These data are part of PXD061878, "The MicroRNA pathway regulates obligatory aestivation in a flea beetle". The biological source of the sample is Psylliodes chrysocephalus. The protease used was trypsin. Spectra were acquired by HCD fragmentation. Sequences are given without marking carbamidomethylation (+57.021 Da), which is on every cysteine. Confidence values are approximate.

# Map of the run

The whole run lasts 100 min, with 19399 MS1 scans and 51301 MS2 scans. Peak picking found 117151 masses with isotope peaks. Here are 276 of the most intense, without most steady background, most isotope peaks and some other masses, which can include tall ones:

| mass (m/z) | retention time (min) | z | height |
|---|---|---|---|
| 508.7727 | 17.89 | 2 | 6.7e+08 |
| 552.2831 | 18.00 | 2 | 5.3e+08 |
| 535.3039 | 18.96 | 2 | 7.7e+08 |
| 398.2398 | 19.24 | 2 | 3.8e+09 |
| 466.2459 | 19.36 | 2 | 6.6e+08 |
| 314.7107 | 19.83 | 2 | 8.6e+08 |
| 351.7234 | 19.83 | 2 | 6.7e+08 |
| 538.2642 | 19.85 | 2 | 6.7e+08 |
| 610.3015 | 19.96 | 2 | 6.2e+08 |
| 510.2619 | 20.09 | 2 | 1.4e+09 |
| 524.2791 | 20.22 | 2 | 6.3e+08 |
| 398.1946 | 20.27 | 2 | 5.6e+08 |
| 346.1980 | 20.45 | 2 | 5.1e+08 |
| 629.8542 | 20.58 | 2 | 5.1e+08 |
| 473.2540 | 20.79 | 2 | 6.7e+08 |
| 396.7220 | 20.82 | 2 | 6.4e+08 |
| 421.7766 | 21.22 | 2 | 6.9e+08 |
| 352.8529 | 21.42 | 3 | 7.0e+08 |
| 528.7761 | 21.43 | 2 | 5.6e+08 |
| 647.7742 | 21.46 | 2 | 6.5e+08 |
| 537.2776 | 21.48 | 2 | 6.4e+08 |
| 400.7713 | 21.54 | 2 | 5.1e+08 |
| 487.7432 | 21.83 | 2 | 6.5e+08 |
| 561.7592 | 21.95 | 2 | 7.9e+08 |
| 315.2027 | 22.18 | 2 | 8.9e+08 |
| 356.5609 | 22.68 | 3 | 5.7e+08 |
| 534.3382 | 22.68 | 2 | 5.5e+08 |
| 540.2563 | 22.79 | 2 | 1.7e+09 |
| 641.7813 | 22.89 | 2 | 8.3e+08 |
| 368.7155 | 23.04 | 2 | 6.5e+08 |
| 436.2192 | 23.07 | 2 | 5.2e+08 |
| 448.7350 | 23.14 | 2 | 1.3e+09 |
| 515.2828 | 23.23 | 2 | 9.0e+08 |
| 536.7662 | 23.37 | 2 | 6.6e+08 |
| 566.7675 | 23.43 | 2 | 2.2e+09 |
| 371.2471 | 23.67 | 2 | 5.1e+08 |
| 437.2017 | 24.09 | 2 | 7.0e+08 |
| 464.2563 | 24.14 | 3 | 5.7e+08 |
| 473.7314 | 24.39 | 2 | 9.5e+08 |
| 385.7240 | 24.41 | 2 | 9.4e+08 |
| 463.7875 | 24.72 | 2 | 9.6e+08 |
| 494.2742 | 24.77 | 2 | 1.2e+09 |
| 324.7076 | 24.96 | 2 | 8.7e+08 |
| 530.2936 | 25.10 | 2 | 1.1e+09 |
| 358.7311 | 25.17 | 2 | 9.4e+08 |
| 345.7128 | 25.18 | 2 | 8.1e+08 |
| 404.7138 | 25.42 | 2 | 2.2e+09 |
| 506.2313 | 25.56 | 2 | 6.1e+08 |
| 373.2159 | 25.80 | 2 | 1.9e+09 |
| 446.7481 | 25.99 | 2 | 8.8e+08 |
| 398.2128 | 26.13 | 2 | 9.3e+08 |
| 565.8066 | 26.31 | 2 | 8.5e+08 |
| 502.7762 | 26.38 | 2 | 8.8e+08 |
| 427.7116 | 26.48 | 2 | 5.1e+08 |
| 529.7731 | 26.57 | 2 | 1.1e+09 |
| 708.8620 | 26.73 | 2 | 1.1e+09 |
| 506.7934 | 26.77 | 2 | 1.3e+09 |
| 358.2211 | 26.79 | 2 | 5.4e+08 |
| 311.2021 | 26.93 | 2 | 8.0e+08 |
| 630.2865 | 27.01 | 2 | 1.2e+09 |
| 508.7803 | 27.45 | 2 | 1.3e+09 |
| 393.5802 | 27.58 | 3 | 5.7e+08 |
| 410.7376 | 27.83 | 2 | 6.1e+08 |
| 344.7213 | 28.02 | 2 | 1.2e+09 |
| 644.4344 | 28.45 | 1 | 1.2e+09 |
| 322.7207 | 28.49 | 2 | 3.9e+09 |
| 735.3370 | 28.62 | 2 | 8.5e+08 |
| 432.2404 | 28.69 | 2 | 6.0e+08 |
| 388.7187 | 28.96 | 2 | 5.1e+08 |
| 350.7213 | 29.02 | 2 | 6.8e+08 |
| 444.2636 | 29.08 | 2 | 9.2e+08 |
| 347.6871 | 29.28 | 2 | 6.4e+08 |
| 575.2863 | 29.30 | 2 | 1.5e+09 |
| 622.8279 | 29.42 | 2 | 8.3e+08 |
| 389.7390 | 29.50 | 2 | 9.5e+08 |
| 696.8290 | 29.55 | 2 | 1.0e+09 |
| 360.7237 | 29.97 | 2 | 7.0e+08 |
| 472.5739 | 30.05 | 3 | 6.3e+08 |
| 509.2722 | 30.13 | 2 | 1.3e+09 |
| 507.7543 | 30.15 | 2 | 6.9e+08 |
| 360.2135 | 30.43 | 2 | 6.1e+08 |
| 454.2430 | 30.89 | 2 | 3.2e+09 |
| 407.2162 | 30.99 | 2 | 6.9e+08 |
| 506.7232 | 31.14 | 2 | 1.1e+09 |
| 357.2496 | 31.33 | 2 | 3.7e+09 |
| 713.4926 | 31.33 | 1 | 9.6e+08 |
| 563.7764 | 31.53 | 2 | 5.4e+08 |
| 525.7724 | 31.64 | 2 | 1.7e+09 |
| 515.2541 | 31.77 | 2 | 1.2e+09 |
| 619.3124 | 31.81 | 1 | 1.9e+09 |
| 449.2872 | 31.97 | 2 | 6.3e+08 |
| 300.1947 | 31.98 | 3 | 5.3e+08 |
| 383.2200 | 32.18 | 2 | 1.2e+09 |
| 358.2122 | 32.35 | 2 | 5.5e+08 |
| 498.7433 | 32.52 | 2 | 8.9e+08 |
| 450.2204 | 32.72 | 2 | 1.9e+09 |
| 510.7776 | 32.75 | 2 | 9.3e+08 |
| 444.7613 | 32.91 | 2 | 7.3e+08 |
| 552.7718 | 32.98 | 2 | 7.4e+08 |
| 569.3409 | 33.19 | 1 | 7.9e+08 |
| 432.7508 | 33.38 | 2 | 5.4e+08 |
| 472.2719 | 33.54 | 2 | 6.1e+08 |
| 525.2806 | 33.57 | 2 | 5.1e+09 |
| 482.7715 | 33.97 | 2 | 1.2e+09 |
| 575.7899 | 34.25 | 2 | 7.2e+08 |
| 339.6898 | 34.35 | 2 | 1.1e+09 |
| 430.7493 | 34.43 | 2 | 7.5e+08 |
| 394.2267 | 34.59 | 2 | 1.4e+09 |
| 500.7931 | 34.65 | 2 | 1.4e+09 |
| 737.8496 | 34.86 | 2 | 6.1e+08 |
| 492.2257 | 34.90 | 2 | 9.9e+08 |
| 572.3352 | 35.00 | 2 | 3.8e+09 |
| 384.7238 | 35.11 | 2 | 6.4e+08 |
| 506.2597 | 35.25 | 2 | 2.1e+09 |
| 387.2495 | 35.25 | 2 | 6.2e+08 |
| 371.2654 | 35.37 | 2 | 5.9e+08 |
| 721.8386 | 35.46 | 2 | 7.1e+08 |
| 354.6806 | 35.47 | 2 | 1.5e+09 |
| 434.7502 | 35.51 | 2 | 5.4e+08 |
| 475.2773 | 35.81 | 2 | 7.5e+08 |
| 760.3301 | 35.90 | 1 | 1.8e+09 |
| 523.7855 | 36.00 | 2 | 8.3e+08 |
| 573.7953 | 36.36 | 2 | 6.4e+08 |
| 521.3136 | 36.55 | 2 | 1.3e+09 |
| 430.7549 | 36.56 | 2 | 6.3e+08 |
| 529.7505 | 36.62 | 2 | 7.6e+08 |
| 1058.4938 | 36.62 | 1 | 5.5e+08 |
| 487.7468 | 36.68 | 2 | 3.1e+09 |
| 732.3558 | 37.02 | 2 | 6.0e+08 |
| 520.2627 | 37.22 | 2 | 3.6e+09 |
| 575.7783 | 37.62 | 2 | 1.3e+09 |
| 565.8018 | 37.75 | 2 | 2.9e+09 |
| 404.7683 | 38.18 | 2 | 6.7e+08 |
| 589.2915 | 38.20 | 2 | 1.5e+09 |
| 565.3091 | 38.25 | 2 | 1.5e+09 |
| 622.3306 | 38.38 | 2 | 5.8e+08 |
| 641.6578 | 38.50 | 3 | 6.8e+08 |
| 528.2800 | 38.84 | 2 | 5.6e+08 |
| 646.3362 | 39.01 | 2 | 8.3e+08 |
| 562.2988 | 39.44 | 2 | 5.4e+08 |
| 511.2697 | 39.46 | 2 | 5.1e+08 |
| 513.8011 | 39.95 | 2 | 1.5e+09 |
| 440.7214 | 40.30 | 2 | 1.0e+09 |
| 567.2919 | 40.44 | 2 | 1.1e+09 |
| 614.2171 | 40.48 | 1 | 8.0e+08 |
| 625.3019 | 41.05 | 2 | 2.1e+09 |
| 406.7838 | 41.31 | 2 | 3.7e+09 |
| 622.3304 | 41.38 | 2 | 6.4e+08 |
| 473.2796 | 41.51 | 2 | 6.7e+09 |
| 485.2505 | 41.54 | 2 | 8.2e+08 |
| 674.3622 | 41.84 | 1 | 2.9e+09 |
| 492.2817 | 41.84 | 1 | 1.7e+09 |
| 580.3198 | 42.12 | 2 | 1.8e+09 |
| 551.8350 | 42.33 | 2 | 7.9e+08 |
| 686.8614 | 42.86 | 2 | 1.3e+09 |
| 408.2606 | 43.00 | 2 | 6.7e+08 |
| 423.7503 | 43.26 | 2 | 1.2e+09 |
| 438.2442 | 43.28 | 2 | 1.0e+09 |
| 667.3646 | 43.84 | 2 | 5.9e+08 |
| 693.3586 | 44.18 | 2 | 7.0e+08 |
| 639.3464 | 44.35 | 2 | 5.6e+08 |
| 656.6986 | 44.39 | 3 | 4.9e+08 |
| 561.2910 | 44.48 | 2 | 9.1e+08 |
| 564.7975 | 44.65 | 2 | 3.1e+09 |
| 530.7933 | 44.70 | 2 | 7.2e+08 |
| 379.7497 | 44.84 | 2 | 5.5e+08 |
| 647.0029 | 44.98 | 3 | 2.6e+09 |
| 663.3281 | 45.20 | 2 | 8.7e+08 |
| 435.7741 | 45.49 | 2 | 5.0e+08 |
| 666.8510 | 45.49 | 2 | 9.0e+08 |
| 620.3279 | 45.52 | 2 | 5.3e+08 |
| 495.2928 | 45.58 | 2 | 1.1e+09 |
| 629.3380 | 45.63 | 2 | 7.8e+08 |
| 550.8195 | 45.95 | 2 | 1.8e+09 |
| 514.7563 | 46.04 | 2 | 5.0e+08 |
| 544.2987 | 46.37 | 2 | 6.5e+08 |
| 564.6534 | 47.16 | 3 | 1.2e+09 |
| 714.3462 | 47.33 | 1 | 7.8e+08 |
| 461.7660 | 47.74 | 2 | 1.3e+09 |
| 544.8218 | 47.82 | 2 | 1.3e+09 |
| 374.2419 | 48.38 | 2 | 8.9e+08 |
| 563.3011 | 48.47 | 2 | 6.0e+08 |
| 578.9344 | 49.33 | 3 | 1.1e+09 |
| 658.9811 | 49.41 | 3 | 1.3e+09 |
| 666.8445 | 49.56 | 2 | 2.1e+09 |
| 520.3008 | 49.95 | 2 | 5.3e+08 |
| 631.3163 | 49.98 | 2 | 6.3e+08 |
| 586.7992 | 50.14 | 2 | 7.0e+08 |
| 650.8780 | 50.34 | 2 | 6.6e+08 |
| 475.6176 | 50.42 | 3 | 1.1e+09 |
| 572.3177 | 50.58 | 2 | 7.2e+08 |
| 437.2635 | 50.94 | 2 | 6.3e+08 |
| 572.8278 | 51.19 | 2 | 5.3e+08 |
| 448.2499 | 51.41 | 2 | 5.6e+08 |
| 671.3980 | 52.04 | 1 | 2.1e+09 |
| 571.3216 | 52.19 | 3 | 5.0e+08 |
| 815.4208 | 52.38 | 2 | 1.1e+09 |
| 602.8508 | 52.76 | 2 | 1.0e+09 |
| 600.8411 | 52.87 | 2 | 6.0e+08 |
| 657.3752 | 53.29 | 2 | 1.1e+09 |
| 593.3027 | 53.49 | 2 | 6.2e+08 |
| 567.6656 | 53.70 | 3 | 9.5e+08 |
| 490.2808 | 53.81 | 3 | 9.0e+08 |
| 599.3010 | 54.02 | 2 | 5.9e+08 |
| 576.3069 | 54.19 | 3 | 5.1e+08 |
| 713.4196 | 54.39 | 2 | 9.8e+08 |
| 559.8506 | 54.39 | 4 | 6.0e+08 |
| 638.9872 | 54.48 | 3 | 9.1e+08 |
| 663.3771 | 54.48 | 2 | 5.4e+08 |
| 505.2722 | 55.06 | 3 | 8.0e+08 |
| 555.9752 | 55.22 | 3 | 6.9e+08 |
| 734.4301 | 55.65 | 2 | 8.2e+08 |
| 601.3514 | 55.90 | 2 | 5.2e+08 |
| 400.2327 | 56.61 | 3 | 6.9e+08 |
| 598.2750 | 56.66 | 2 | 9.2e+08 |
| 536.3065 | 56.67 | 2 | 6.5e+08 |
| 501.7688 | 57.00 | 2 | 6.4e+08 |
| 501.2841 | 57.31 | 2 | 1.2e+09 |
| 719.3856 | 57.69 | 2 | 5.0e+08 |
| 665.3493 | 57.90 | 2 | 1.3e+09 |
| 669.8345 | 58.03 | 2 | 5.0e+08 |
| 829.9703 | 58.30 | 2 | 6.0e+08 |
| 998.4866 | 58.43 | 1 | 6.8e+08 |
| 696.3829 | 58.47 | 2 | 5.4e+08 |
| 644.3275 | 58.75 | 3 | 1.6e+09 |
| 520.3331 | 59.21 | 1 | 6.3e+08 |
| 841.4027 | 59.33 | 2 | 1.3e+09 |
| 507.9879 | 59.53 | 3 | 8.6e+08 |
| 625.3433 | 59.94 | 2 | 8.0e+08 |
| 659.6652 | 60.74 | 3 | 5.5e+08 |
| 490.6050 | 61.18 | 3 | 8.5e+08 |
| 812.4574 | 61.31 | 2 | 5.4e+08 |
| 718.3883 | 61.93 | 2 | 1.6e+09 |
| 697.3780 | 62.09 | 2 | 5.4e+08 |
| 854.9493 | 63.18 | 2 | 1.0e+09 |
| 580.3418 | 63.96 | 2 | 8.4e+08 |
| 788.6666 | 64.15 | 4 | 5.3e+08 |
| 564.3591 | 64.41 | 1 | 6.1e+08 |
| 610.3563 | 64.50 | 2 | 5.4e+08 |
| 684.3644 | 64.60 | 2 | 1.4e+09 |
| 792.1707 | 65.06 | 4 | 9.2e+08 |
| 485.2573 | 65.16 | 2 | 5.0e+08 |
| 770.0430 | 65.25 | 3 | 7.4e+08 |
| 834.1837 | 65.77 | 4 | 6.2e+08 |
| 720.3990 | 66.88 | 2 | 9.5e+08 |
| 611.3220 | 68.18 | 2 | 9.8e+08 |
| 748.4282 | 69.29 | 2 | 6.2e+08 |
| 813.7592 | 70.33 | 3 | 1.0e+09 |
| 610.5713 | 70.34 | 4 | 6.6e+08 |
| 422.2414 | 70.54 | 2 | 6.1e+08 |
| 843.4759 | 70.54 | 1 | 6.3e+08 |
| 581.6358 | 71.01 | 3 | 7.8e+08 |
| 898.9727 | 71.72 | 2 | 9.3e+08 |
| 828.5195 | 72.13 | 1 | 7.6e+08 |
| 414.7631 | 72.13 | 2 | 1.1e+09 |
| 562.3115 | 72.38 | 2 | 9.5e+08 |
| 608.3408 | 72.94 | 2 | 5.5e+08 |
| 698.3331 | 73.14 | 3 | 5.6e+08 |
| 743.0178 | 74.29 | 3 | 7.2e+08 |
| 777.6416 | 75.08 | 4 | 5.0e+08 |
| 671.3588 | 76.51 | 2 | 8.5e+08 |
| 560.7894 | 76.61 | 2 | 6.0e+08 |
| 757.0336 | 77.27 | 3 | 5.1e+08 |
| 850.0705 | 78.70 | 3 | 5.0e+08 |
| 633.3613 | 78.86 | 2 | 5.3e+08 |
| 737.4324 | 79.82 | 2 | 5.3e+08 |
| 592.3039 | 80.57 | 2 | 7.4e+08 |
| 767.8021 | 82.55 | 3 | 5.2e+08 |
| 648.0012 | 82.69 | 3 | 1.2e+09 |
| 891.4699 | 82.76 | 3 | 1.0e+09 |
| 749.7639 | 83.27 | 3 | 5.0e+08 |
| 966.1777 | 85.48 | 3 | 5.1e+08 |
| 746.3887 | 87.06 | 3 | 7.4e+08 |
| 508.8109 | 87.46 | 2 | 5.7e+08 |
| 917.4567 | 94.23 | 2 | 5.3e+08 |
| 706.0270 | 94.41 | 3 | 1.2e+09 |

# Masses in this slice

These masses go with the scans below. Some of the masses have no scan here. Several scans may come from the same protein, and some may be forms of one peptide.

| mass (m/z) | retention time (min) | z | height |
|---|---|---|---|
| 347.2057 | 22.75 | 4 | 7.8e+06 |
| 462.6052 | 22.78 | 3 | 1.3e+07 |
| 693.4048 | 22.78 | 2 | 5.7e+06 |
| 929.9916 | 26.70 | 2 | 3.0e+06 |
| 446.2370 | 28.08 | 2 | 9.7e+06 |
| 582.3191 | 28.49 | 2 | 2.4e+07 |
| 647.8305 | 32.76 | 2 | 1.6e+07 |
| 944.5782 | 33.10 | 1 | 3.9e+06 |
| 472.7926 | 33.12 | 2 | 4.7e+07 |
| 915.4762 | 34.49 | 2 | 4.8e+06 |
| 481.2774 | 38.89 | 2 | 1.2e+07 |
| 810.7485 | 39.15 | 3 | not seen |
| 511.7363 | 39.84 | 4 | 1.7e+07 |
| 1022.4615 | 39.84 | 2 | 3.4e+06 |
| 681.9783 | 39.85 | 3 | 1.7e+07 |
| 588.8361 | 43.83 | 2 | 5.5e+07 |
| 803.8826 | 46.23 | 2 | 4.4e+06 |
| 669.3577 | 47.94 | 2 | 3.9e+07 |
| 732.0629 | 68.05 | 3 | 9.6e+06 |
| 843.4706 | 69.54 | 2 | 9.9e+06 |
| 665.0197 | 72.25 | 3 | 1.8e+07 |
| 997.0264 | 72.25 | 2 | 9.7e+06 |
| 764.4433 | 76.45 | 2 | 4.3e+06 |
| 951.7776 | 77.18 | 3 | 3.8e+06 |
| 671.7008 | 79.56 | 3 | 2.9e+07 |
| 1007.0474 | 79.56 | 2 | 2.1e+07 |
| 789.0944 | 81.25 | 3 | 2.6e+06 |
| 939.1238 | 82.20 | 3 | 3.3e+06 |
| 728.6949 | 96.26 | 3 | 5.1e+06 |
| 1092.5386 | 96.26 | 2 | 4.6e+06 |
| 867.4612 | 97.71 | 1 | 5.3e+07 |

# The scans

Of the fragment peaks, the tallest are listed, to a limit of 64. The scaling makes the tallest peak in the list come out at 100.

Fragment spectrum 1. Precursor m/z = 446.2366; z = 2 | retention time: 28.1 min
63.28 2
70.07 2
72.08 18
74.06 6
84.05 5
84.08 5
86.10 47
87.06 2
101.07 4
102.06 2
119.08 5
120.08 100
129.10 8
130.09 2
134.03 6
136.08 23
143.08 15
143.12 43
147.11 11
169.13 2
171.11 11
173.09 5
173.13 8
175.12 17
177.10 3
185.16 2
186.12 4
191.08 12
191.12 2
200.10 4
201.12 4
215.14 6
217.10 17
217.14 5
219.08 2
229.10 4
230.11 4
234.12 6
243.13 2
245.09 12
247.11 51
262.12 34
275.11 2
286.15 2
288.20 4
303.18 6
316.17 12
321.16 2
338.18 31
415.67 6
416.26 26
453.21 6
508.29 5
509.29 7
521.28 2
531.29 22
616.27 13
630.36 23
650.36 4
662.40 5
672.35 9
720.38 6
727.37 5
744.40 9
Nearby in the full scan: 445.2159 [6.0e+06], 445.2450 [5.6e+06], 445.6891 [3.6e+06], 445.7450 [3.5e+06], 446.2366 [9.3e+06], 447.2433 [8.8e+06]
Peak annotations: 72.08 [immonium V], 84.05 [immonium Q-17], 86.10 [immonium L/I], 87.06 [immonium N], 101.07 [immonium Q], 120.08 [immonium F], 175.12 [y1], 234.12 [a2], 245.09 [b2-17], 262.12 [b2], 286.15 [y2-17], 303.18 [y2], 416.26 [y3], 531.29 [y4], 630.36 [y5], 727.37 [y6-17], 744.40 [y6]
Call: FNVDLQR
How sure: near certain

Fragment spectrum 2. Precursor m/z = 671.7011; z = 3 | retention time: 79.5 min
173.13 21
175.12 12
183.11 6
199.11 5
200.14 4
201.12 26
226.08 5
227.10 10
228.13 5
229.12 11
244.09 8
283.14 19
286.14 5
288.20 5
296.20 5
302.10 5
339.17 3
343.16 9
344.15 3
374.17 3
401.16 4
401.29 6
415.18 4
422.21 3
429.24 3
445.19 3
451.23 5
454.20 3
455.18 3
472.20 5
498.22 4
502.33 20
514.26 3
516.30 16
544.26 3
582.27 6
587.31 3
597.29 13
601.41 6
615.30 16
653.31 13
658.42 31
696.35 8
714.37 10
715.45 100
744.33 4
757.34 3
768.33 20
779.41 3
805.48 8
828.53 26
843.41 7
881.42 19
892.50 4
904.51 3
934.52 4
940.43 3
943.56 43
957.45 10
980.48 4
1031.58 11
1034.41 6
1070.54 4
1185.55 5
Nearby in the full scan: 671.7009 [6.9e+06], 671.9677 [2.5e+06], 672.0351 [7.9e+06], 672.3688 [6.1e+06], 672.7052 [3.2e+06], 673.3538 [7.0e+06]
Peak annotations: 173.13 [a2], 175.12 [y1], 183.11 [b2-18], 200.14 [internal-NI-28], 201.12 [b2], 226.08 [internal-EN-18], 228.13 [internal-NI], 229.12 [internal-LD], 244.09 [internal-EN], 286.14 [internal-DAV], 288.20 [y2], 296.20 [b3-18], 302.10 [internal-DDA], 343.16 [internal-VEN], 401.29 [y3], 415.18 [internal-LDDA], 429.24 [b4], 445.19 [internal-TLDD], 472.20 [internal-ENID], 502.33 [y4], 544.26 [b5], 597.29 [b6-18], 601.41 [y5], 615.30 [b6], 658.42 [y6], 696.35 [b7-18], 714.37 [b7], 715.45 [y7], 828.53 [y8], 843.41 [b8], 940.43 [b9-17], 943.56 [y9], 957.45 [b9], 1070.54 [b10]
Call: VTLDDAVENIDIGGVTLLR
How sure: near certain

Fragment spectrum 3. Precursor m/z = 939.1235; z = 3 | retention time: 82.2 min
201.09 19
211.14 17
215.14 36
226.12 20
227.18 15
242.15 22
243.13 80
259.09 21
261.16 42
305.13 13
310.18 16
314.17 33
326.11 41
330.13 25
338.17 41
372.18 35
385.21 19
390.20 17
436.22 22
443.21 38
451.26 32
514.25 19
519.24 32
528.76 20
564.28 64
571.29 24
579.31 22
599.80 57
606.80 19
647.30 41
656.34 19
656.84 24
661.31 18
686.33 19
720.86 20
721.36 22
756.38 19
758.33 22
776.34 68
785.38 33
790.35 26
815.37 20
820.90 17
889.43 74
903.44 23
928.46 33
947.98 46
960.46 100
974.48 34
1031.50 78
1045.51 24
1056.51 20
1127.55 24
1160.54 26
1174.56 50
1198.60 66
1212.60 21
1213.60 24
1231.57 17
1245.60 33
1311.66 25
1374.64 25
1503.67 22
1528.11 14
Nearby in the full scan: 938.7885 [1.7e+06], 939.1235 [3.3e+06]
Peak annotations: no assignments
Call: no peptide assigned

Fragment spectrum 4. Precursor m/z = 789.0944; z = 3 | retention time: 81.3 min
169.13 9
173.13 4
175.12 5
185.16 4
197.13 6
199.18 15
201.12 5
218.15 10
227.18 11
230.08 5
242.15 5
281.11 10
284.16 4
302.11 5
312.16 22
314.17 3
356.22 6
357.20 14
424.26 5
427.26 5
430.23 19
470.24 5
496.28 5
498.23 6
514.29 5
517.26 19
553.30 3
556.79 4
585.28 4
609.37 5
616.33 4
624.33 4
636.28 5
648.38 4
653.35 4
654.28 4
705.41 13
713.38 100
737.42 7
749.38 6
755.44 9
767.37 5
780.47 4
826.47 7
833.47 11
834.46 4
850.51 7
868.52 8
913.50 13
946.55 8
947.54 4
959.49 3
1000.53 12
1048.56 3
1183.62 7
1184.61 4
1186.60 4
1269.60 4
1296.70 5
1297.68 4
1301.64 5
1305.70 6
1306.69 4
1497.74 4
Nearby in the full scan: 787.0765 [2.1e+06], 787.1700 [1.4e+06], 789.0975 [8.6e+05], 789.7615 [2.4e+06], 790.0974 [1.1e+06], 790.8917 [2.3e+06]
Peak annotations: 169.13 [internal-PV-28], 197.13 [internal-PV], 199.18 [a2], 201.12 [y2-17], 218.15 [y2], 227.18 [b2], 242.15 [internal-IAG], 284.16 [internal-PVS], 302.11 [internal-DW], 312.16 [internal-PVD], 314.17 [internal-IEA], 356.22 [b3], 357.20 [y7^2], 427.26 [b4], 430.23 [y4], 498.23 [internal-PVDW], 514.29 [b5], 517.26 [y5], 609.37 [b6-18], 616.33 [y6], 713.38 [y7], 737.42 [b8-18], 749.38 [y14^2], 826.47 [y8], 850.51 [b9-18], 868.52 [b9], 913.50 [y9], 1000.53 [y10], 1186.60 [y11], 1301.64 [y12]
Call: LIEASIAGLPVDWSSIPVSPDAK
How sure: near certain

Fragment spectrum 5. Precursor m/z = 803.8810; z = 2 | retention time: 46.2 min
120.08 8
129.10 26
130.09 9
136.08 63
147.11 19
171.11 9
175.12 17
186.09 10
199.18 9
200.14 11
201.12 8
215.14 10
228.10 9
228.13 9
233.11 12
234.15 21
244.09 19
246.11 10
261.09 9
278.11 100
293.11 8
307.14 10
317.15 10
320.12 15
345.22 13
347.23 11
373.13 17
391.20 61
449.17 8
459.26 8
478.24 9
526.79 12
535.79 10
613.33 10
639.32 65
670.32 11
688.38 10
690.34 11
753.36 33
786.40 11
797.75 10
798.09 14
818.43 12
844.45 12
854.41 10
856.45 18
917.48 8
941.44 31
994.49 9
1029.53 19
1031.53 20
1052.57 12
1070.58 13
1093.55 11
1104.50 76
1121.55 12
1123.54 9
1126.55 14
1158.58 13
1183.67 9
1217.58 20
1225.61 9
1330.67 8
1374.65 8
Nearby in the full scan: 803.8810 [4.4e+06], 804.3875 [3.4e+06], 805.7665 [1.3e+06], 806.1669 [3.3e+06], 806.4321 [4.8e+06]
Peak annotations: 129.10 [y1-18], 130.09 [y1-17], 147.11 [y1], 244.09 [b2], 307.14 [y2], 373.13 [b3], 1121.55 [y10]
Call: DQELTGTVEIVDCK
How sure: very likely

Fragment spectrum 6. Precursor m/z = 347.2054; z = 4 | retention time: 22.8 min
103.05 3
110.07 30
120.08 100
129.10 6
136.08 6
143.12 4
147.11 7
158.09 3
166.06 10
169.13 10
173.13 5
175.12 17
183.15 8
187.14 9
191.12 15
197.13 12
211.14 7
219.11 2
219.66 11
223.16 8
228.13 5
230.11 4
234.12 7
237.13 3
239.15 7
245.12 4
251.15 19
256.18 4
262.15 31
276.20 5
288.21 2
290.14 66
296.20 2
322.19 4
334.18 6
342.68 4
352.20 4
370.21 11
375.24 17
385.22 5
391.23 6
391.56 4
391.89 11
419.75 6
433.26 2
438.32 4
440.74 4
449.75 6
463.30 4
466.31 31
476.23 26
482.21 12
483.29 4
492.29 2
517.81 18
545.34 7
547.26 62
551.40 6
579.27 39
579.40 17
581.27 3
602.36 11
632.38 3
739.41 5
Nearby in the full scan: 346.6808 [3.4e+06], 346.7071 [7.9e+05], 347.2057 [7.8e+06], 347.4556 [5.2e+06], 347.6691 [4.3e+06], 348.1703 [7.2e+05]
Peak annotations: 110.07 [immonium H], 158.09 [y1-17], 175.12 [y1], 187.14 [a2], 197.13 [b2-18], 228.13 [internal-GGI], 245.12 [y2-17], 262.15 [y2], 296.20 [internal-PVV], 334.18 [b3-18], 352.20 [b3], 370.21 [y7^2], 375.24 [y3], 391.23 [y11^3], 419.75 [y8^2], 433.26 [internal-HPVV], 440.74 [b9-18^2], 449.75 [b9^2], 517.81 [y10^2], 545.34 [y5], 602.36 [y6], 739.41 [y7]
Call: TLHPVVHGGILSR
How sure: near certain

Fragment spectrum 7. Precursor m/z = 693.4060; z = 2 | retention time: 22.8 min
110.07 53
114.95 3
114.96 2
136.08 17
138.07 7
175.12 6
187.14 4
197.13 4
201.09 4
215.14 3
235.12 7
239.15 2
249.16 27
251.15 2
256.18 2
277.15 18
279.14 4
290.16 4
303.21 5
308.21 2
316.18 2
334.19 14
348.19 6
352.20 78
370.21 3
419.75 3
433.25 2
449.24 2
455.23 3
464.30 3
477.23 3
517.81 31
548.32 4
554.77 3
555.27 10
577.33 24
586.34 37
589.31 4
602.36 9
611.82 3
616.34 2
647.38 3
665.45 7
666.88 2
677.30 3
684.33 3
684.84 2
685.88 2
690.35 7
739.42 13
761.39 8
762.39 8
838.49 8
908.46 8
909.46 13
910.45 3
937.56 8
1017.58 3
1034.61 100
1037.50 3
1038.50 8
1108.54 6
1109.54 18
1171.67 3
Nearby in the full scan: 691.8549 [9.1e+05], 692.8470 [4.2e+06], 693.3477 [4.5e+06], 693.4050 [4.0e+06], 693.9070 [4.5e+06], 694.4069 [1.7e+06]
Same neutral mass as scan 6, in a different charge state and at about the same time. The peaks in common include that scan's b3, y1, y6, y7, y7^2, y8^2 and y10^2.
Peak annotations: 110.07 [immonium H], 175.12 [y1], 187.14 [a2], 197.13 [b2-18], 215.14 [b2], 235.12 [internal-HP], 251.15 [internal-LH], 334.19 [b3-18], 352.20 [b3], 370.21 [y7^2], 419.75 [y8^2], 433.25 [internal-HPVV], 517.81 [y10^2], 548.32 [b5], 577.33 [y11-18^2], 586.34 [y11^2], 602.36 [y6], 647.38 [b6], 739.42 [y7], 838.49 [y8], 937.56 [y9], 1017.58 [y10-17], 1034.61 [y10], 1171.67 [y11]
Call: TLHPVVHGGILSR
How sure: near certain
Looks chimeric with: YLAEFATGNDRK [z=2] - 277.15 [b2], 303.21 [y2], 348.19 [b3], 477.23 [b4], 589.31 [y5], 690.35 [y6], 761.39 [y7], 908.46 [y8], 1037.50 [y9], 1108.54 [y10]

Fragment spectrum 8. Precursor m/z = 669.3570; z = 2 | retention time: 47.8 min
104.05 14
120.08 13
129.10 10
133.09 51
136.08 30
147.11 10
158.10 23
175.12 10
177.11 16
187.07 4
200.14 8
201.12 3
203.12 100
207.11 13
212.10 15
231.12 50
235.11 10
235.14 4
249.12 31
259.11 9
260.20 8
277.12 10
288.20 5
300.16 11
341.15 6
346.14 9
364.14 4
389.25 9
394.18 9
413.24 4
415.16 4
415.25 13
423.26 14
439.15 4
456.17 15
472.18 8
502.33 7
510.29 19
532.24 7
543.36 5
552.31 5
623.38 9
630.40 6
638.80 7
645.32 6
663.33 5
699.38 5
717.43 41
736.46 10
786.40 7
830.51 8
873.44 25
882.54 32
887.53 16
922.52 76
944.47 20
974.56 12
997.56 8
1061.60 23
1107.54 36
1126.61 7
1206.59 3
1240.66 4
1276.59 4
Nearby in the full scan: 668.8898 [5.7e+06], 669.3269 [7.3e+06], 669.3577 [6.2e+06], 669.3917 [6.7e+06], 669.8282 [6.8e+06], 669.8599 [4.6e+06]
Peak annotations: 120.08 [immonium F], 175.12 [y1], 249.12 [a2], 259.11 [b2-18], 277.12 [b2], 288.20 [y2], 346.14 [b3-18], 389.25 [y3], 502.33 [y4], 630.40 [y5], 717.43 [y6], 830.51 [y7], 887.53 [y8], 974.56 [y9], 1061.60 [y10]
Call: EFSSGISQLTLR
How sure: near certain
Looks chimeric with: MVYASSFEYLK [z=2] - 147.11 [y1], 231.12 [b2], 260.20 [y2], 394.18 [b3], 423.26 [y3], 699.38 [y5], 786.40 [y6], 873.44 [y7], 944.47 [y8], 1107.54 [y9]

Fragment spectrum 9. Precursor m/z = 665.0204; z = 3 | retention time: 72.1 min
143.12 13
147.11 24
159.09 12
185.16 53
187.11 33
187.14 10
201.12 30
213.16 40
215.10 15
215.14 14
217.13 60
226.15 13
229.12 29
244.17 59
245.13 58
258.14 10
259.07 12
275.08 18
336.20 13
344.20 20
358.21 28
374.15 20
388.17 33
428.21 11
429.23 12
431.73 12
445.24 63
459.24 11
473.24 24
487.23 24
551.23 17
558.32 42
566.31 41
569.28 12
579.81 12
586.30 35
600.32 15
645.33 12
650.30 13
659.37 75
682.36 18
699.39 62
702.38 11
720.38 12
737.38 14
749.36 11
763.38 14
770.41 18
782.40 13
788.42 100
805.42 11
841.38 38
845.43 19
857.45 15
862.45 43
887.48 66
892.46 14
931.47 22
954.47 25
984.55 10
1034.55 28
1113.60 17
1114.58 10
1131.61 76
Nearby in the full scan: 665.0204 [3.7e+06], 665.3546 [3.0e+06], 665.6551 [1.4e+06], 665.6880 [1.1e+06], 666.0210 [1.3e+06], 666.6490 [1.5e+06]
Peak annotations: 147.11 [y1], 185.16 [a2], 187.14 [internal-TI-28], 201.12 [internal-IS], 213.16 [b2], 215.14 [internal-TI], 217.13 [internal-PF-28], 226.15 [y2-18], 229.12 [internal-VE], 244.17 [y2], 245.13 [internal-PF], 275.08 [internal-CN], 344.20 [internal-PFV], 358.21 [y3], 374.15 [internal-VCN], 388.17 [internal-CNL], 445.24 [y4], 473.24 [internal-PFVE], 487.23 [internal-VCNL], 551.23 [internal-CNLY], 558.32 [y5], 566.31 [y10^2], 569.28 [b5-17], 586.30 [b5], 659.37 [y6], 682.36 [b6-17], 699.39 [b6], 770.41 [y7-18], 788.42 [y7], 845.43 [b7-17], 862.45 [b7], 887.48 [y8], 931.47 [y16-18^2], 1034.55 [y9], 1113.60 [y10-18], 1114.58 [y10-17], 1131.61 [y10]
Call: IVVCNLYPFVETISNPK
How sure: near certain

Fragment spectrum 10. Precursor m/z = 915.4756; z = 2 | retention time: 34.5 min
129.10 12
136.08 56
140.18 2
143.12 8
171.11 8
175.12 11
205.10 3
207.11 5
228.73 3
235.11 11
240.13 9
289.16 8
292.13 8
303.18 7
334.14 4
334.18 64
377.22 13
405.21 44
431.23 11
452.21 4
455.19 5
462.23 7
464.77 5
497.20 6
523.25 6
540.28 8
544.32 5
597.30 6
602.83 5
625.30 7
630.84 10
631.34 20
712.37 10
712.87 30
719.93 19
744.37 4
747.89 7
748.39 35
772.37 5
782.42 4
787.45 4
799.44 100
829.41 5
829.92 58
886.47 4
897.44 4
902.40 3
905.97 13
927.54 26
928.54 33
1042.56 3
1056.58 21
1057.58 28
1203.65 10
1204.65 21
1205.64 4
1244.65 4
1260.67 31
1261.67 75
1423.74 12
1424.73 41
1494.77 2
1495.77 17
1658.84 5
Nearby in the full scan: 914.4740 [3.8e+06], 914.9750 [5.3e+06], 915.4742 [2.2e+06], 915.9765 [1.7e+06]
Peak annotations: no assignments
Call: none found
A peptide near this m/z would explain some peaks: GIYAYGFEKPSAIQQR [z=2] - 171.11 [b2], 175.12 [y1], 303.18 [y2], 334.18 [b3], 405.21 [b4], 431.23 [y3], 544.32 [y4], 625.30 [b6], 799.44 [y7], 927.54 [y8], 1056.58 [y9], 1203.65 [y10], 1260.67 [y11], 1423.74 [y12], 1494.77 [y13]

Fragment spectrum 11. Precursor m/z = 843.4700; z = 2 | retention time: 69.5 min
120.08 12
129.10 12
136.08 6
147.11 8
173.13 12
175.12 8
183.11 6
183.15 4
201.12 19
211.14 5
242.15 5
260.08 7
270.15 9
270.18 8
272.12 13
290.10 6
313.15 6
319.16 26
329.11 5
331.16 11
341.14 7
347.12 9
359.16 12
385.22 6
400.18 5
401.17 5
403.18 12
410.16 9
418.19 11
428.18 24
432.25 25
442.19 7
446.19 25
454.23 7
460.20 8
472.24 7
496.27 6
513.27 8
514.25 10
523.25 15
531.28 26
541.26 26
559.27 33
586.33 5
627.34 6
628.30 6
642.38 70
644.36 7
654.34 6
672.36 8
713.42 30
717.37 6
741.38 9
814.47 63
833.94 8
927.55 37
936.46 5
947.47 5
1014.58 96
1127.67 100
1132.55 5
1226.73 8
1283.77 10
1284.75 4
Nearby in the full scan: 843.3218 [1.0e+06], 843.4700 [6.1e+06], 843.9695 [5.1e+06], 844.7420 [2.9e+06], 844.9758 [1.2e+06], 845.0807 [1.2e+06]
Peak annotations: 129.10 [y1-18], 147.11 [y1], 173.13 [a2], 183.11 [b2-18], 183.15 [internal-PI-28], 201.12 [b2], 211.14 [internal-PI], 270.15 [b3-18], 270.18 [internal-GVL], 272.12 [internal-DGV], 290.10 [internal-SSD], 319.16 [y3], 347.12 [internal-SSDG], 359.16 [internal-SDGV], 403.18 [b4], 432.25 [y4], 442.19 [b5-18], 460.20 [b5], 496.27 [internal-PIIGD], 531.28 [a6], 541.26 [b6-18], 559.27 [b6], 642.38 [y6], 644.36 [a7], 654.34 [b7-18], 672.36 [b7], 713.42 [y7], 741.38 [b8-18], 814.47 [y8], 927.55 [y9], 1014.58 [y10], 1127.67 [y11], 1226.73 [y12], 1283.77 [y13]
Call: LSSDGVLSITAPIIGDK
How sure: near certain

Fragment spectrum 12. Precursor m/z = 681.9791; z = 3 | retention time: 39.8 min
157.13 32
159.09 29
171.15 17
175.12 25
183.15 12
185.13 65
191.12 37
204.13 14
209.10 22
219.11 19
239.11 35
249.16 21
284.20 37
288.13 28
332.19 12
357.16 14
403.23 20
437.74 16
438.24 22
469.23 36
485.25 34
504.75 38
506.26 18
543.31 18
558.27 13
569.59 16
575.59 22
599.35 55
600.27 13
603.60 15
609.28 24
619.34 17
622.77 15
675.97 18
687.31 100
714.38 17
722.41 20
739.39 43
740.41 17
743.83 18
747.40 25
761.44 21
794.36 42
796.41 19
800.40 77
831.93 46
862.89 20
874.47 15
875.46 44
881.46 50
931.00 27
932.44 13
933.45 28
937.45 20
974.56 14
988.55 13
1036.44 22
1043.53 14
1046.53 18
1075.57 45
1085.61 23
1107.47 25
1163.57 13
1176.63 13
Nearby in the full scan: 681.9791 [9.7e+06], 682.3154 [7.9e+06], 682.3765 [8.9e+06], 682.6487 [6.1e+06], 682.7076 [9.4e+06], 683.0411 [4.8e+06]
Peak annotations: 175.12 [y1], 191.12 [a2], 219.11 [b2], 469.23 [y7^2], 485.25 [y3], 504.75 [y8^2], 558.27 [b5], 575.59 [y14^3], 609.28 [y15^3], 622.77 [b11^2], 675.97 [precursor-18^3], 687.31 [y5], 743.83 [y12^2], 794.36 [y13^2], 800.40 [y6], 862.89 [y14^2], 937.45 [y7], 1036.44 [b9], 1107.47 [b10]
Call: AFTHTAEYDAHISDYFR
How sure: near certain
Looks chimeric with: WTSLQQLTTER [z=2] - 288.13 [b2], 506.26 [y4], 619.34 [y5], 747.40 [y6], 875.46 [y7], 988.55 [y8], 1075.57 [y9], 1176.63 [y10]

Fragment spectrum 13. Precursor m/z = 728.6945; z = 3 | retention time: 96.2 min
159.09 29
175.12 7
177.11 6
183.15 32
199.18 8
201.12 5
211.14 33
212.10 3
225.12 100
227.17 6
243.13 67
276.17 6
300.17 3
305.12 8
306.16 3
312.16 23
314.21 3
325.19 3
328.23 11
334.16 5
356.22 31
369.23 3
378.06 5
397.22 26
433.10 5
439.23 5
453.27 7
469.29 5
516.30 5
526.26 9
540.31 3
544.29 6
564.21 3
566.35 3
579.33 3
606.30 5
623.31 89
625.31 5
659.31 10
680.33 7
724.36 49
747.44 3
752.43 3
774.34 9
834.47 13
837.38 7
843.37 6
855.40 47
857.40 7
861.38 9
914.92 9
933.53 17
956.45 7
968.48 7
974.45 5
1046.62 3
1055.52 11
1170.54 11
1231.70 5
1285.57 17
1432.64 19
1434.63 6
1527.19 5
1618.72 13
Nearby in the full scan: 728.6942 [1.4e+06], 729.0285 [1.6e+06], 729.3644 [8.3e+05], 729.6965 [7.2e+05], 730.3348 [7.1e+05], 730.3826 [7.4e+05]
Peak annotations: 159.09 [immonium W], 175.12 [y1], 183.15 [internal-LP-28], 199.18 [internal-LL-28], 201.12 [internal-SL], 211.14 [internal-LP], 225.12 [b2-18], 227.17 [internal-LL], 243.13 [b2], 276.17 [y2], 300.17 [internal-LW], 306.16 [internal-WF-28], 312.16 [y5^2], 328.23 [a3], 334.16 [internal-WF], 356.22 [b3], 397.22 [internal-PLW], 439.23 [y3], 453.27 [b4], 526.26 [y4], 544.29 [internal-PLWF], 564.21 [internal-WFDD], 566.35 [b5], 606.30 [y5-17], 623.31 [y5], 659.31 [internal-PLWFD], 724.36 [y6], 752.43 [b6], 774.34 [internal-PLWFDD], 837.38 [y7-18], 855.40 [y7], 857.40 [y14-18^2], 914.92 [y15^2], 968.48 [y8], 1055.52 [y9], 1170.54 [y10], 1285.57 [y11], 1432.64 [y12], 1618.72 [y13]
Call: (+42.01)-SLLPLWFDDSLMTPSYTR
How sure: near certain

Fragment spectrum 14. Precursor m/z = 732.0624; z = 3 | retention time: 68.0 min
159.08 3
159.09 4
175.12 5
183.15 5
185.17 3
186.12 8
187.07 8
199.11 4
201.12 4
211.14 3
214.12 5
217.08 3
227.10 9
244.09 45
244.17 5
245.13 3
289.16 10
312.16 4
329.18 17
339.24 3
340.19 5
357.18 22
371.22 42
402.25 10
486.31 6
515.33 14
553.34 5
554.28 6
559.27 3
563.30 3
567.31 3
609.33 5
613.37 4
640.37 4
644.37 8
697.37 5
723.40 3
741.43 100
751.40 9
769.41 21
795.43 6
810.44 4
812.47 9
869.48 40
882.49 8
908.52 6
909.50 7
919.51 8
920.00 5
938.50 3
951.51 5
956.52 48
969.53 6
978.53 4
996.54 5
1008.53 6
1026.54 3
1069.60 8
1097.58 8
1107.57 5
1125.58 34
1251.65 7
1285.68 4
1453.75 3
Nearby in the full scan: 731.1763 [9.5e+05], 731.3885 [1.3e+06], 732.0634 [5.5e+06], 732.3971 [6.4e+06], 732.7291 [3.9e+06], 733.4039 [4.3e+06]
Peak annotations: 159.08 [a2], 175.12 [y1], 183.15 [internal-LP-28], 187.07 [b2], 199.11 [internal-PE-28], 201.12 [internal-IS], 211.14 [internal-LP], 217.08 [internal-SE], 227.10 [internal-PE], 244.09 [b3], 289.16 [y3], 329.18 [a4], 339.24 [internal-PIK], 340.19 [internal-PEI], 357.18 [b4], 371.22 [y7^2], 402.25 [y4], 515.33 [y5], 553.34 [internal-PIKDV], 554.28 [b11-18^2], 563.30 [b11^2], 567.31 [b6], 640.37 [internal-PIKDVS], 644.37 [y6], 741.43 [y7], 795.43 [y8-17], 810.44 [b8], 812.47 [y8], 869.48 [y9], 909.50 [b9], 919.51 [y18^2], 938.50 [y10-18], 956.52 [y10], 978.53 [b10-18], 996.54 [b10], 1069.60 [y11], 1097.58 [precursor^2], 1107.57 [b11-18], 1125.58 [b11], 1285.68 [y13], 1453.75 [b15]
Call: DAGLPIKDVSEISGAPEILGGR
How sure: near certain

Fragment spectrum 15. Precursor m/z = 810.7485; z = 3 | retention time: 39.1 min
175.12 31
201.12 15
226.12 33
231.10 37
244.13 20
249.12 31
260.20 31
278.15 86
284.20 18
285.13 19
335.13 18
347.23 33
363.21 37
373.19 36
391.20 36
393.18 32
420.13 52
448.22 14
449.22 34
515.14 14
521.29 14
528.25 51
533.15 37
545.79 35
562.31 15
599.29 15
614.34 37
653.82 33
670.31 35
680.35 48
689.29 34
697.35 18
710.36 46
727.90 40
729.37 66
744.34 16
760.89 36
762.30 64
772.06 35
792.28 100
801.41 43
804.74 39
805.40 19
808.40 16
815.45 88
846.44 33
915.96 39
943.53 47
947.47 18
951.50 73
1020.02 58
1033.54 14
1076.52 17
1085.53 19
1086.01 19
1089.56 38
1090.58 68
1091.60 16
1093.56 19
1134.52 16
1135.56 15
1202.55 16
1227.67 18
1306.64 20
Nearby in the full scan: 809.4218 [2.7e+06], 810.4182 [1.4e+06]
Peak annotations: 226.12 [b2-18], 244.13 [b2], 260.20 [y2], 347.23 [y3], 363.21 [a3], 373.19 [b3-18], 391.20 [b3], 528.25 [b4], 599.29 [b5], 614.34 [y10^2], 670.31 [b11^2], 680.35 [y17^3], 727.90 [y12^2], 729.37 [y18^3], 772.06 [y19^3], 804.74 [precursor-17^3], 815.45 [y7], 915.96 [y15^2], 943.53 [y8], 951.50 [y16^2], 1020.02 [y17^2], 1076.52 [b18-18^2], 1085.53 [b18^2], 1093.56 [y18^2], 1202.55 [b10], 1227.67 [y10]
Call: DKFHANFDVQHFKPEEISIK at M+1
How sure: near certain

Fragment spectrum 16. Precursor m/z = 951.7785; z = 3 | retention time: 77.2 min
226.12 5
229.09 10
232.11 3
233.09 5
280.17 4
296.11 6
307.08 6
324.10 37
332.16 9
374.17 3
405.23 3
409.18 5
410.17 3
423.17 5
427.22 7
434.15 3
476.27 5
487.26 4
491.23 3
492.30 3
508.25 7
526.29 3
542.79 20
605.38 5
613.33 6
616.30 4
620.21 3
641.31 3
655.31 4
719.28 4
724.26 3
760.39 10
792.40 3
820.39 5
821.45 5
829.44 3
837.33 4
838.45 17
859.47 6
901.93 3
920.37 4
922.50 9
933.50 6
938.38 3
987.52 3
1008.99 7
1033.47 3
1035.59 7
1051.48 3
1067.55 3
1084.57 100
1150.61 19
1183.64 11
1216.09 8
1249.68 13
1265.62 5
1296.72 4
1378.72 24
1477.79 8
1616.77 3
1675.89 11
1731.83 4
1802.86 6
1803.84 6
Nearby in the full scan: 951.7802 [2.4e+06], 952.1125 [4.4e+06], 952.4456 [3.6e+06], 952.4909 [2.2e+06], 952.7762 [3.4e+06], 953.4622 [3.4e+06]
Peak annotations: 226.12 [internal-PQ], 296.11 [a2], 324.10 [b2], 405.23 [y3], 423.17 [b3], 434.15 [internal-CCL], 476.27 [y4], 542.79 [y9^2], 613.33 [y5], 724.26 [b6], 760.39 [y6], 837.33 [b7], 859.47 [y7], 901.93 [y15^2], 920.37 [b8-18], 938.38 [b8], 987.52 [y8], 1008.99 [y17^2], 1033.47 [b9-18], 1051.48 [b9], 1067.55 [y9-17], 1084.57 [y9], 1183.64 [y10], 1216.09 [y21^2], 1265.62 [y22^2], 1296.72 [y11], 1616.77 [y13], 1731.83 [y14], 1802.86 [y15]
Call: YCVGDEITIADCCLVPQVFHAMVR
How sure: near certain

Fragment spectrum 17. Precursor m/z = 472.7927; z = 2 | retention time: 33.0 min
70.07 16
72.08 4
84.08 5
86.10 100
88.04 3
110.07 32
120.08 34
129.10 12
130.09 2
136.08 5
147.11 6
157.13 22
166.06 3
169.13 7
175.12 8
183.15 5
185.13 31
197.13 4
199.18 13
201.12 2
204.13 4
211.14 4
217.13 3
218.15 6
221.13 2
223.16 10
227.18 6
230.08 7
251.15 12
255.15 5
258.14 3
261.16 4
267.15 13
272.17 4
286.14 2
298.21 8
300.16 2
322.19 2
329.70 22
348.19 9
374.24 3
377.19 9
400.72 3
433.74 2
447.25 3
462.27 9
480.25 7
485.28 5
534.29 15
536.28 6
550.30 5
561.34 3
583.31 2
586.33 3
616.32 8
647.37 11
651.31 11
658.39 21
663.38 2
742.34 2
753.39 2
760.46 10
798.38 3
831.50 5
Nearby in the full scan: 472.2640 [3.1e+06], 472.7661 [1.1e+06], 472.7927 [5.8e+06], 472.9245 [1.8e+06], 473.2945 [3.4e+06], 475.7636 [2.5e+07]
Peak annotations: 72.08 [immonium V], 84.08 [immonium K-17], 86.10 [immonium L/I], 129.10 [y1-18], 130.09 [y1-17], 147.11 [y1], 157.13 [a2], 185.13 [b2], 261.16 [y2], 298.21 [b3], 348.19 [y3], 447.25 [y4], 534.29 [y5], 647.37 [y6], 760.46 [y7], 831.50 [y8]
Call: IALLSVSNK
How sure: near certain
Looks chimeric with: HLALDIHMVNPR [z=3] - 175.12 [y1], 251.15 [b2], 272.17 [y2], 322.19 [b3], 485.28 [y4], 550.30 [b5], 616.32 [y5], 663.38 [b6], 753.39 [y6]

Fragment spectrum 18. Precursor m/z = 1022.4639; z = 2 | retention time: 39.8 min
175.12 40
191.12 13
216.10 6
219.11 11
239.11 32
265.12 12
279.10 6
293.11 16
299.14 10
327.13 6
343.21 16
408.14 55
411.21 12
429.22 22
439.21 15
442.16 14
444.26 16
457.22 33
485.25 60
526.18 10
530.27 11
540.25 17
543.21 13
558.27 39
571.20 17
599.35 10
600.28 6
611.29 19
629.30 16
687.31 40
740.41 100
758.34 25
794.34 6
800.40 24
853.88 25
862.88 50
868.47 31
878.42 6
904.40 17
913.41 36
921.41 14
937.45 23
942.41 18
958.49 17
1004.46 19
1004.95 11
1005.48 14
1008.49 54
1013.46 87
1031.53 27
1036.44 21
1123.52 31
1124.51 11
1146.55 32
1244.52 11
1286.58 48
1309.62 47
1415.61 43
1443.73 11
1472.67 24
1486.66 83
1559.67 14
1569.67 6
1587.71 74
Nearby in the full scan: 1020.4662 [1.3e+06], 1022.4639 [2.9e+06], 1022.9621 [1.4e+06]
The same neutral mass as scan 12, at another charge and at about the same time. The peaks in common include that scan's b9, y1, y3, y5, y6, y7, y13^2 and y14^2.
Peak annotations: 175.12 [y1], 191.12 [a2], 219.11 [b2], 239.11 [internal-TH], 265.12 [internal-EY-28], 279.10 [internal-YD], 293.11 [internal-EY], 408.14 [internal-EYD], 429.22 [a4], 439.21 [b4-18], 457.22 [b4], 485.25 [y3], 540.25 [b5-18], 558.27 [b5], 600.28 [y4], 611.29 [b6-18], 629.30 [b6], 687.31 [y5], 758.34 [b7], 794.34 [y13^2], 800.40 [y6], 853.88 [y14-18^2], 862.88 [y14^2], 904.40 [y15-18^2], 913.41 [y15^2], 921.41 [b8], 937.45 [y7], 1008.49 [y8], 1013.46 [precursor-18^2], 1036.44 [b9], 1123.52 [y9], 1244.52 [b11], 1286.58 [y10], 1415.61 [y11], 1486.66 [y12], 1559.67 [b14], 1569.67 [y13-18], 1587.71 [y13]
Call: AFTHTAEYDAHISDYFR
How sure: near certain

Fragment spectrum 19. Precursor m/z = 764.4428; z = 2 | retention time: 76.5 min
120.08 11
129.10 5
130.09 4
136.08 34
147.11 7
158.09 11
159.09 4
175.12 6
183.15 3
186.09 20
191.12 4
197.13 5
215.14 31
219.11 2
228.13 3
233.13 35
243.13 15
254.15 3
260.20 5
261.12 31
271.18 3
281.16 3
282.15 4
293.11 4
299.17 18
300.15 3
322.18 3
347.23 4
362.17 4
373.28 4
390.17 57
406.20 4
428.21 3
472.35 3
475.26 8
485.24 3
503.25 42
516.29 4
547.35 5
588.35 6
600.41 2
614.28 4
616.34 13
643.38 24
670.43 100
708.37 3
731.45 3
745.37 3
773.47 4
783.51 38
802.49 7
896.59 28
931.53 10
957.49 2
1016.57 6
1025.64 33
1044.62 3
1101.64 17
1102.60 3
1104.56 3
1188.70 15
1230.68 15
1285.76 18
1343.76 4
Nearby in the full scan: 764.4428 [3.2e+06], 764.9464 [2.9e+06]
Peak annotations: 136.08 [immonium Y], 158.09 [y1-17], 175.12 [y1], 197.13 [internal-PV], 215.14 [a2], 233.13 [internal-PY-28], 243.13 [b2], 261.12 [internal-PY], 293.11 [internal-YE], 322.18 [b3-18], 390.17 [internal-PYE], 406.20 [internal-YEI], 475.26 [a4], 485.24 [b4-18], 503.25 [b4], 614.28 [b5-18], 616.34 [internal-PYEII], 643.38 [y11^2], 670.43 [y6], 783.51 [y7], 896.59 [y8], 1025.64 [y9], 1188.70 [y10], 1285.76 [y11]
Call: EIPYEIIPVSLVR
How sure: near certain

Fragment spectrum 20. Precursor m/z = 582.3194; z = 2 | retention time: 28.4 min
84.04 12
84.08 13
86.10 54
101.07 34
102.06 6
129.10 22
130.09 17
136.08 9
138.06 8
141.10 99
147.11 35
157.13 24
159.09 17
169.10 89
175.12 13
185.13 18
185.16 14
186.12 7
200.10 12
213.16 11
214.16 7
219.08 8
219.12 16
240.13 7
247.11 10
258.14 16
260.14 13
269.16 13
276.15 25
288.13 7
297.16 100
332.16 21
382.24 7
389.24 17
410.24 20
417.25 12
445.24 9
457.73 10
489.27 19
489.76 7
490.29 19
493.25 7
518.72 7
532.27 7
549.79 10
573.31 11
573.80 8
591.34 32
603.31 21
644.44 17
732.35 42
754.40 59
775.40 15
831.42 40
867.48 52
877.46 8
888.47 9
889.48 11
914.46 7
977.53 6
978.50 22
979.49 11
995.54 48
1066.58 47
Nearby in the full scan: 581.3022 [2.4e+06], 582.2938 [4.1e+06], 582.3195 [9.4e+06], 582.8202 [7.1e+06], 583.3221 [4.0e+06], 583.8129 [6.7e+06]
Peak annotations: 84.04 [immonium E-18], 84.08 [immonium K-17], 86.10 [immonium L/I], 101.07 [immonium Q], 102.06 [immonium E], 129.10 [y1-18], 130.09 [y1-17], 136.08 [immonium Y], 141.10 [a2], 147.11 [y1], 169.10 [b2], 200.10 [internal-AQ], 258.14 [y2-18], 269.16 [a3], 276.15 [y2], 297.16 [b3], 382.24 [a4], 389.24 [y3], 410.24 [b4], 489.27 [y8-18^2], 489.76 [y8-17^2], 490.29 [y4], 573.80 [precursor-17^2], 591.34 [y5], 754.40 [y6], 775.40 [b7], 867.48 [y7], 888.47 [b8], 977.53 [y8-18], 978.50 [y8-17], 995.54 [y8], 1066.58 [y9]
Call: PAQLYTTLEK
How sure: near certain

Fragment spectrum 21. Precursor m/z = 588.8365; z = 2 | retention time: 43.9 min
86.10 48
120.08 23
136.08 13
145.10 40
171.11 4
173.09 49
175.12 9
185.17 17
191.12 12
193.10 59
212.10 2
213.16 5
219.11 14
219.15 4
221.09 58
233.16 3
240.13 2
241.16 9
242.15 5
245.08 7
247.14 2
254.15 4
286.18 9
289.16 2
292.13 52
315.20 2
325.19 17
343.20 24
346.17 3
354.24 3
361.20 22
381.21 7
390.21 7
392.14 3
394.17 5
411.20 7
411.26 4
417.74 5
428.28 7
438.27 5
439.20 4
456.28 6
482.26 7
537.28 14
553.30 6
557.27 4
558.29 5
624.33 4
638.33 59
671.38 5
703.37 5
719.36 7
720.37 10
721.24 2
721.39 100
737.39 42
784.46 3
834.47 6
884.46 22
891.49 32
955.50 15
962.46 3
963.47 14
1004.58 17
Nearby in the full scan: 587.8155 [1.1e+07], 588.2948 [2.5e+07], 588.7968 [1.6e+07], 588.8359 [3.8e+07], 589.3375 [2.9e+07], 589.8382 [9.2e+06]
Peak annotations: 86.10 [immonium L/I], 120.08 [immonium F], 145.10 [a2], 171.11 [internal-LG], 173.09 [b2], 240.13 [internal-PAA], 242.15 [internal-ALG], 286.18 [b3], 315.20 [a4], 325.19 [b4-18], 343.20 [b4], 361.20 [y7^2], 381.21 [y3], 417.74 [y8^2], 428.28 [a5], 438.27 [b5-18], 456.28 [b5], 482.26 [y4], 553.30 [y5], 624.33 [y6], 703.37 [y7-18], 721.39 [y7], 834.47 [y8], 891.49 [y9], 1004.58 [y10]
Call: TALGLPAATSFK
How sure: near certain

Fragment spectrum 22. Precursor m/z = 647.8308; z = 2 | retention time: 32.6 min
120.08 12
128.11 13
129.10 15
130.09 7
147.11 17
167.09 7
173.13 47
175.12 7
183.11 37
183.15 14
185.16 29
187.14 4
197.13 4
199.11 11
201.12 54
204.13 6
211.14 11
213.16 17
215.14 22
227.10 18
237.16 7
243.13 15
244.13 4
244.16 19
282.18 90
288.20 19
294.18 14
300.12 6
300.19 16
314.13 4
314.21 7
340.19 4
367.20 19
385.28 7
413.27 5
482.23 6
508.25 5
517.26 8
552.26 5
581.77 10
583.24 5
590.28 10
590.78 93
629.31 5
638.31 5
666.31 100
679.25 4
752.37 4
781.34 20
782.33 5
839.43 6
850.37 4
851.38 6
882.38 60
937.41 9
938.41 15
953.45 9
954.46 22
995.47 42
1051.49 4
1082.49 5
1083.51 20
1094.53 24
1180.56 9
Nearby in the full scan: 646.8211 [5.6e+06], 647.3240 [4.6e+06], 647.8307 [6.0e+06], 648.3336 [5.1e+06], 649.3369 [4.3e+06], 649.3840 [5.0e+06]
Peak annotations: 129.10 [y1-18], 130.09 [y1-17], 147.11 [y1], 173.13 [a2], 183.11 [b2-18], 185.16 [internal-VI-28], 187.14 [internal-IT-28], 197.13 [internal-IT-18], 201.12 [b2], 204.13 [y2], 213.16 [internal-VI], 215.14 [internal-IT], 282.18 [b3-18], 300.12 [internal-DPS], 300.19 [b3], 314.13 [internal-TDP], 314.21 [internal-TVI], 367.20 [y3], 385.28 [a4], 413.27 [b4], 482.23 [y4], 666.31 [y6], 781.34 [y7], 882.38 [y8], 995.47 [y9], 1094.53 [y10]
Call: VTVITDPSDYGK
How sure: near certain

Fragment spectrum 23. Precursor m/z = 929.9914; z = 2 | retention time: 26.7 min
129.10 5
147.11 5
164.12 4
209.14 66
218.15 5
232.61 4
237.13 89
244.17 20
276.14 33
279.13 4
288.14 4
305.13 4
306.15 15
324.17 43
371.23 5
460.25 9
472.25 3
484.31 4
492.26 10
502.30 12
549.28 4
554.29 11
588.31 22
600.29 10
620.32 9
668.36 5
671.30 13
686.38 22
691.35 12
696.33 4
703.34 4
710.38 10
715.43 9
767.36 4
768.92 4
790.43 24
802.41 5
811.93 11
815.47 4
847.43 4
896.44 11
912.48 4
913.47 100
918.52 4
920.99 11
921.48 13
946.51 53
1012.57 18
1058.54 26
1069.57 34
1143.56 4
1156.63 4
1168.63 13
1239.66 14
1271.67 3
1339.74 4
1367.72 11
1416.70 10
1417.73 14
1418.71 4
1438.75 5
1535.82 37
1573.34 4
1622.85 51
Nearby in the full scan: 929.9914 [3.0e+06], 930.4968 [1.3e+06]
Peak annotations: 129.10 [y1-18], 147.11 [y1], 209.14 [a2], 218.15 [y2], 237.13 [b2], 306.15 [b3-18], 324.17 [b3], 460.25 [y4], 492.26 [b5], 549.28 [b6], 588.31 [y5], 620.32 [b7], 691.35 [b8], 696.33 [internal-PLDQNQ], 703.34 [y6], 790.43 [b9], 811.93 [y17^2], 847.43 [b10], 896.44 [y8-17], 913.47 [y8], 918.52 [a11], 920.99 [precursor-18^2], 921.48 [precursor-17^2], 946.51 [b11], 1069.57 [y10], 1168.63 [y11], 1239.66 [y12], 1271.67 [b14], 1367.72 [y14], 1438.75 [y15], 1535.82 [y16], 1622.85 [y17]
Call: HVSPAGAAVGVPLDQNQAK
How sure: near certain

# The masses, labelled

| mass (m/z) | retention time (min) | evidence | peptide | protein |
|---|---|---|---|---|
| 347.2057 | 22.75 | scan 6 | TLHPVVHGGILSR | Bifunctional purine biosynthesis protein ATIC (A0A9P0CFK2) |
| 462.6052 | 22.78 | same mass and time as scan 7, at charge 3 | TLHPVVHGGILSR | Bifunctional purine biosynthesis protein ATIC (A0A9P0CFK2) |
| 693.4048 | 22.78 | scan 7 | TLHPVVHGGILSR | Bifunctional purine biosynthesis protein ATIC (A0A9P0CFK2) |
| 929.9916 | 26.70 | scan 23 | HVSPAGAAVGVPLDQNQAK | Bifunctional purine biosynthesis protein ATIC (A0A9P0CFK2) |
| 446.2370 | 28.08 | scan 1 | FNVDLQR | Maleylacetoacetate isomerase (A0A9P0CQP6) |
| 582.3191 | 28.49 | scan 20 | PAQLYTTLEK | Bifunctional purine biosynthesis protein ATIC (A0A9P0CFK2) |
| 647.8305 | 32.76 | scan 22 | VTVITDPSDYGK | Bifunctional purine biosynthesis protein ATIC (A0A9P0CFK2) |
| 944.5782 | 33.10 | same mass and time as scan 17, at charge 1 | IALLSVSNK | Bifunctional purine biosynthesis protein ATIC (A0A9P0CFK2) |
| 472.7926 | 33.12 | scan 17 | IALLSVSNK | Bifunctional purine biosynthesis protein ATIC (A0A9P0CFK2) |
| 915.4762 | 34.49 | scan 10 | unassigned | - |
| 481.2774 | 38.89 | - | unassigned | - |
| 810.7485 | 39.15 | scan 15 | DKFHANFDVQHFKPEEISIK at M+1 | SHSP domain-containing protein (A0A9P0CUG8) |
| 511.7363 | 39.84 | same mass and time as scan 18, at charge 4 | AFTHTAEYDAHISDYFR | Bifunctional purine biosynthesis protein ATIC (A0A9P0CFK2) |
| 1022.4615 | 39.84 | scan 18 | AFTHTAEYDAHISDYFR | Bifunctional purine biosynthesis protein ATIC (A0A9P0CFK2) |
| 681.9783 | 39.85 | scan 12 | AFTHTAEYDAHISDYFR | Bifunctional purine biosynthesis protein ATIC (A0A9P0CFK2) |
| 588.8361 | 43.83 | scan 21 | TALGLPAATSFK | Bifunctional purine biosynthesis protein ATIC (A0A9P0CFK2) |
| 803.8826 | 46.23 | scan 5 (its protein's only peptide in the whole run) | DQELTGTVEIVDCK | Acyltransferase 3 domain-containing protein (A0A9P0CVX9) (rests on one peptide) |
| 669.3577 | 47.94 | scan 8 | EFSSGISQLTLR | Bifunctional purine biosynthesis protein ATIC (A0A9P0CFK2) |
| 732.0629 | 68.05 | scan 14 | DAGLPIKDVSEISGAPEILGGR | Bifunctional purine biosynthesis protein ATIC (A0A9P0CFK2) |
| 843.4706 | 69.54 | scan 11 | LSSDGVLSITAPIIGDK | SHSP domain-containing protein (A0A9P0CUG8) |
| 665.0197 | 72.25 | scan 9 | IVVCNLYPFVETISNPK | Bifunctional purine biosynthesis protein ATIC (A0A9P0CFK2) |
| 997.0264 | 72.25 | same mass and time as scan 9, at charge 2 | IVVCNLYPFVETISNPK | Bifunctional purine biosynthesis protein ATIC (A0A9P0CFK2) |
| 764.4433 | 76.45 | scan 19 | EIPYEIIPVSLVR | Maleylacetoacetate isomerase (A0A9P0CQP6) |
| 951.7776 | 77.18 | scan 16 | YCVGDEITIADCCLVPQVFHAMVR | Maleylacetoacetate isomerase (A0A9P0CQP6) |
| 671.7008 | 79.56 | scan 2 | VTLDDAVENIDIGGVTLLR | Bifunctional purine biosynthesis protein ATIC (A0A9P0CFK2) |
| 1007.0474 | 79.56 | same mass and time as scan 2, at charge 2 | VTLDDAVENIDIGGVTLLR | Bifunctional purine biosynthesis protein ATIC (A0A9P0CFK2) |
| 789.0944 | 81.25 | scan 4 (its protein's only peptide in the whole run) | LIEASIAGLPVDWSSIPVSPDAK | C2 domain-containing protein (A0A9P0CTH3) (rests on one peptide) |
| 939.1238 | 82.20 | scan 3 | unassigned | - |
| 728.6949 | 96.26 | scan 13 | (+42.01)-SLLPLWFDDSLMTPSYTR | SHSP domain-containing protein (A0A9P0CUG8) |
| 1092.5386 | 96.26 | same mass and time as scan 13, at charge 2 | (+42.01)-SLLPLWFDDSLMTPSYTR | SHSP domain-containing protein (A0A9P0CUG8) |
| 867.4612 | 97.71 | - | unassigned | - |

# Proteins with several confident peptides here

- Scans 1, 16 and 19: 3 peptides of Maleylacetoacetate isomerase (PSYICH_LOCUS4218, A0A9P0CQP6). These scans cover residues 26-38 and 151-181 of its 213 residues.
- Scans 2, 6, 7, 8, 9, 12, 14, 17, 18, 20, 21, 22 and 23: 11 peptides of Bifunctional purine biosynthesis protein ATIC (PSYICH_LOCUS1701, A0A9P0CFK2). These scans cover residues 8-16, 45-66, 69-81, 100-135, 144-155, 180-196, 198-209, 218-227 and 257-287 of its 594 residues.
- Scans 11, 13 and 15: 3 peptides of SHSP domain-containing protein (PSYICH_LOCUS5558, A0A9P0CUG8). These scans cover residues 2-19, 64-83 and 129-145 of its 170 residues.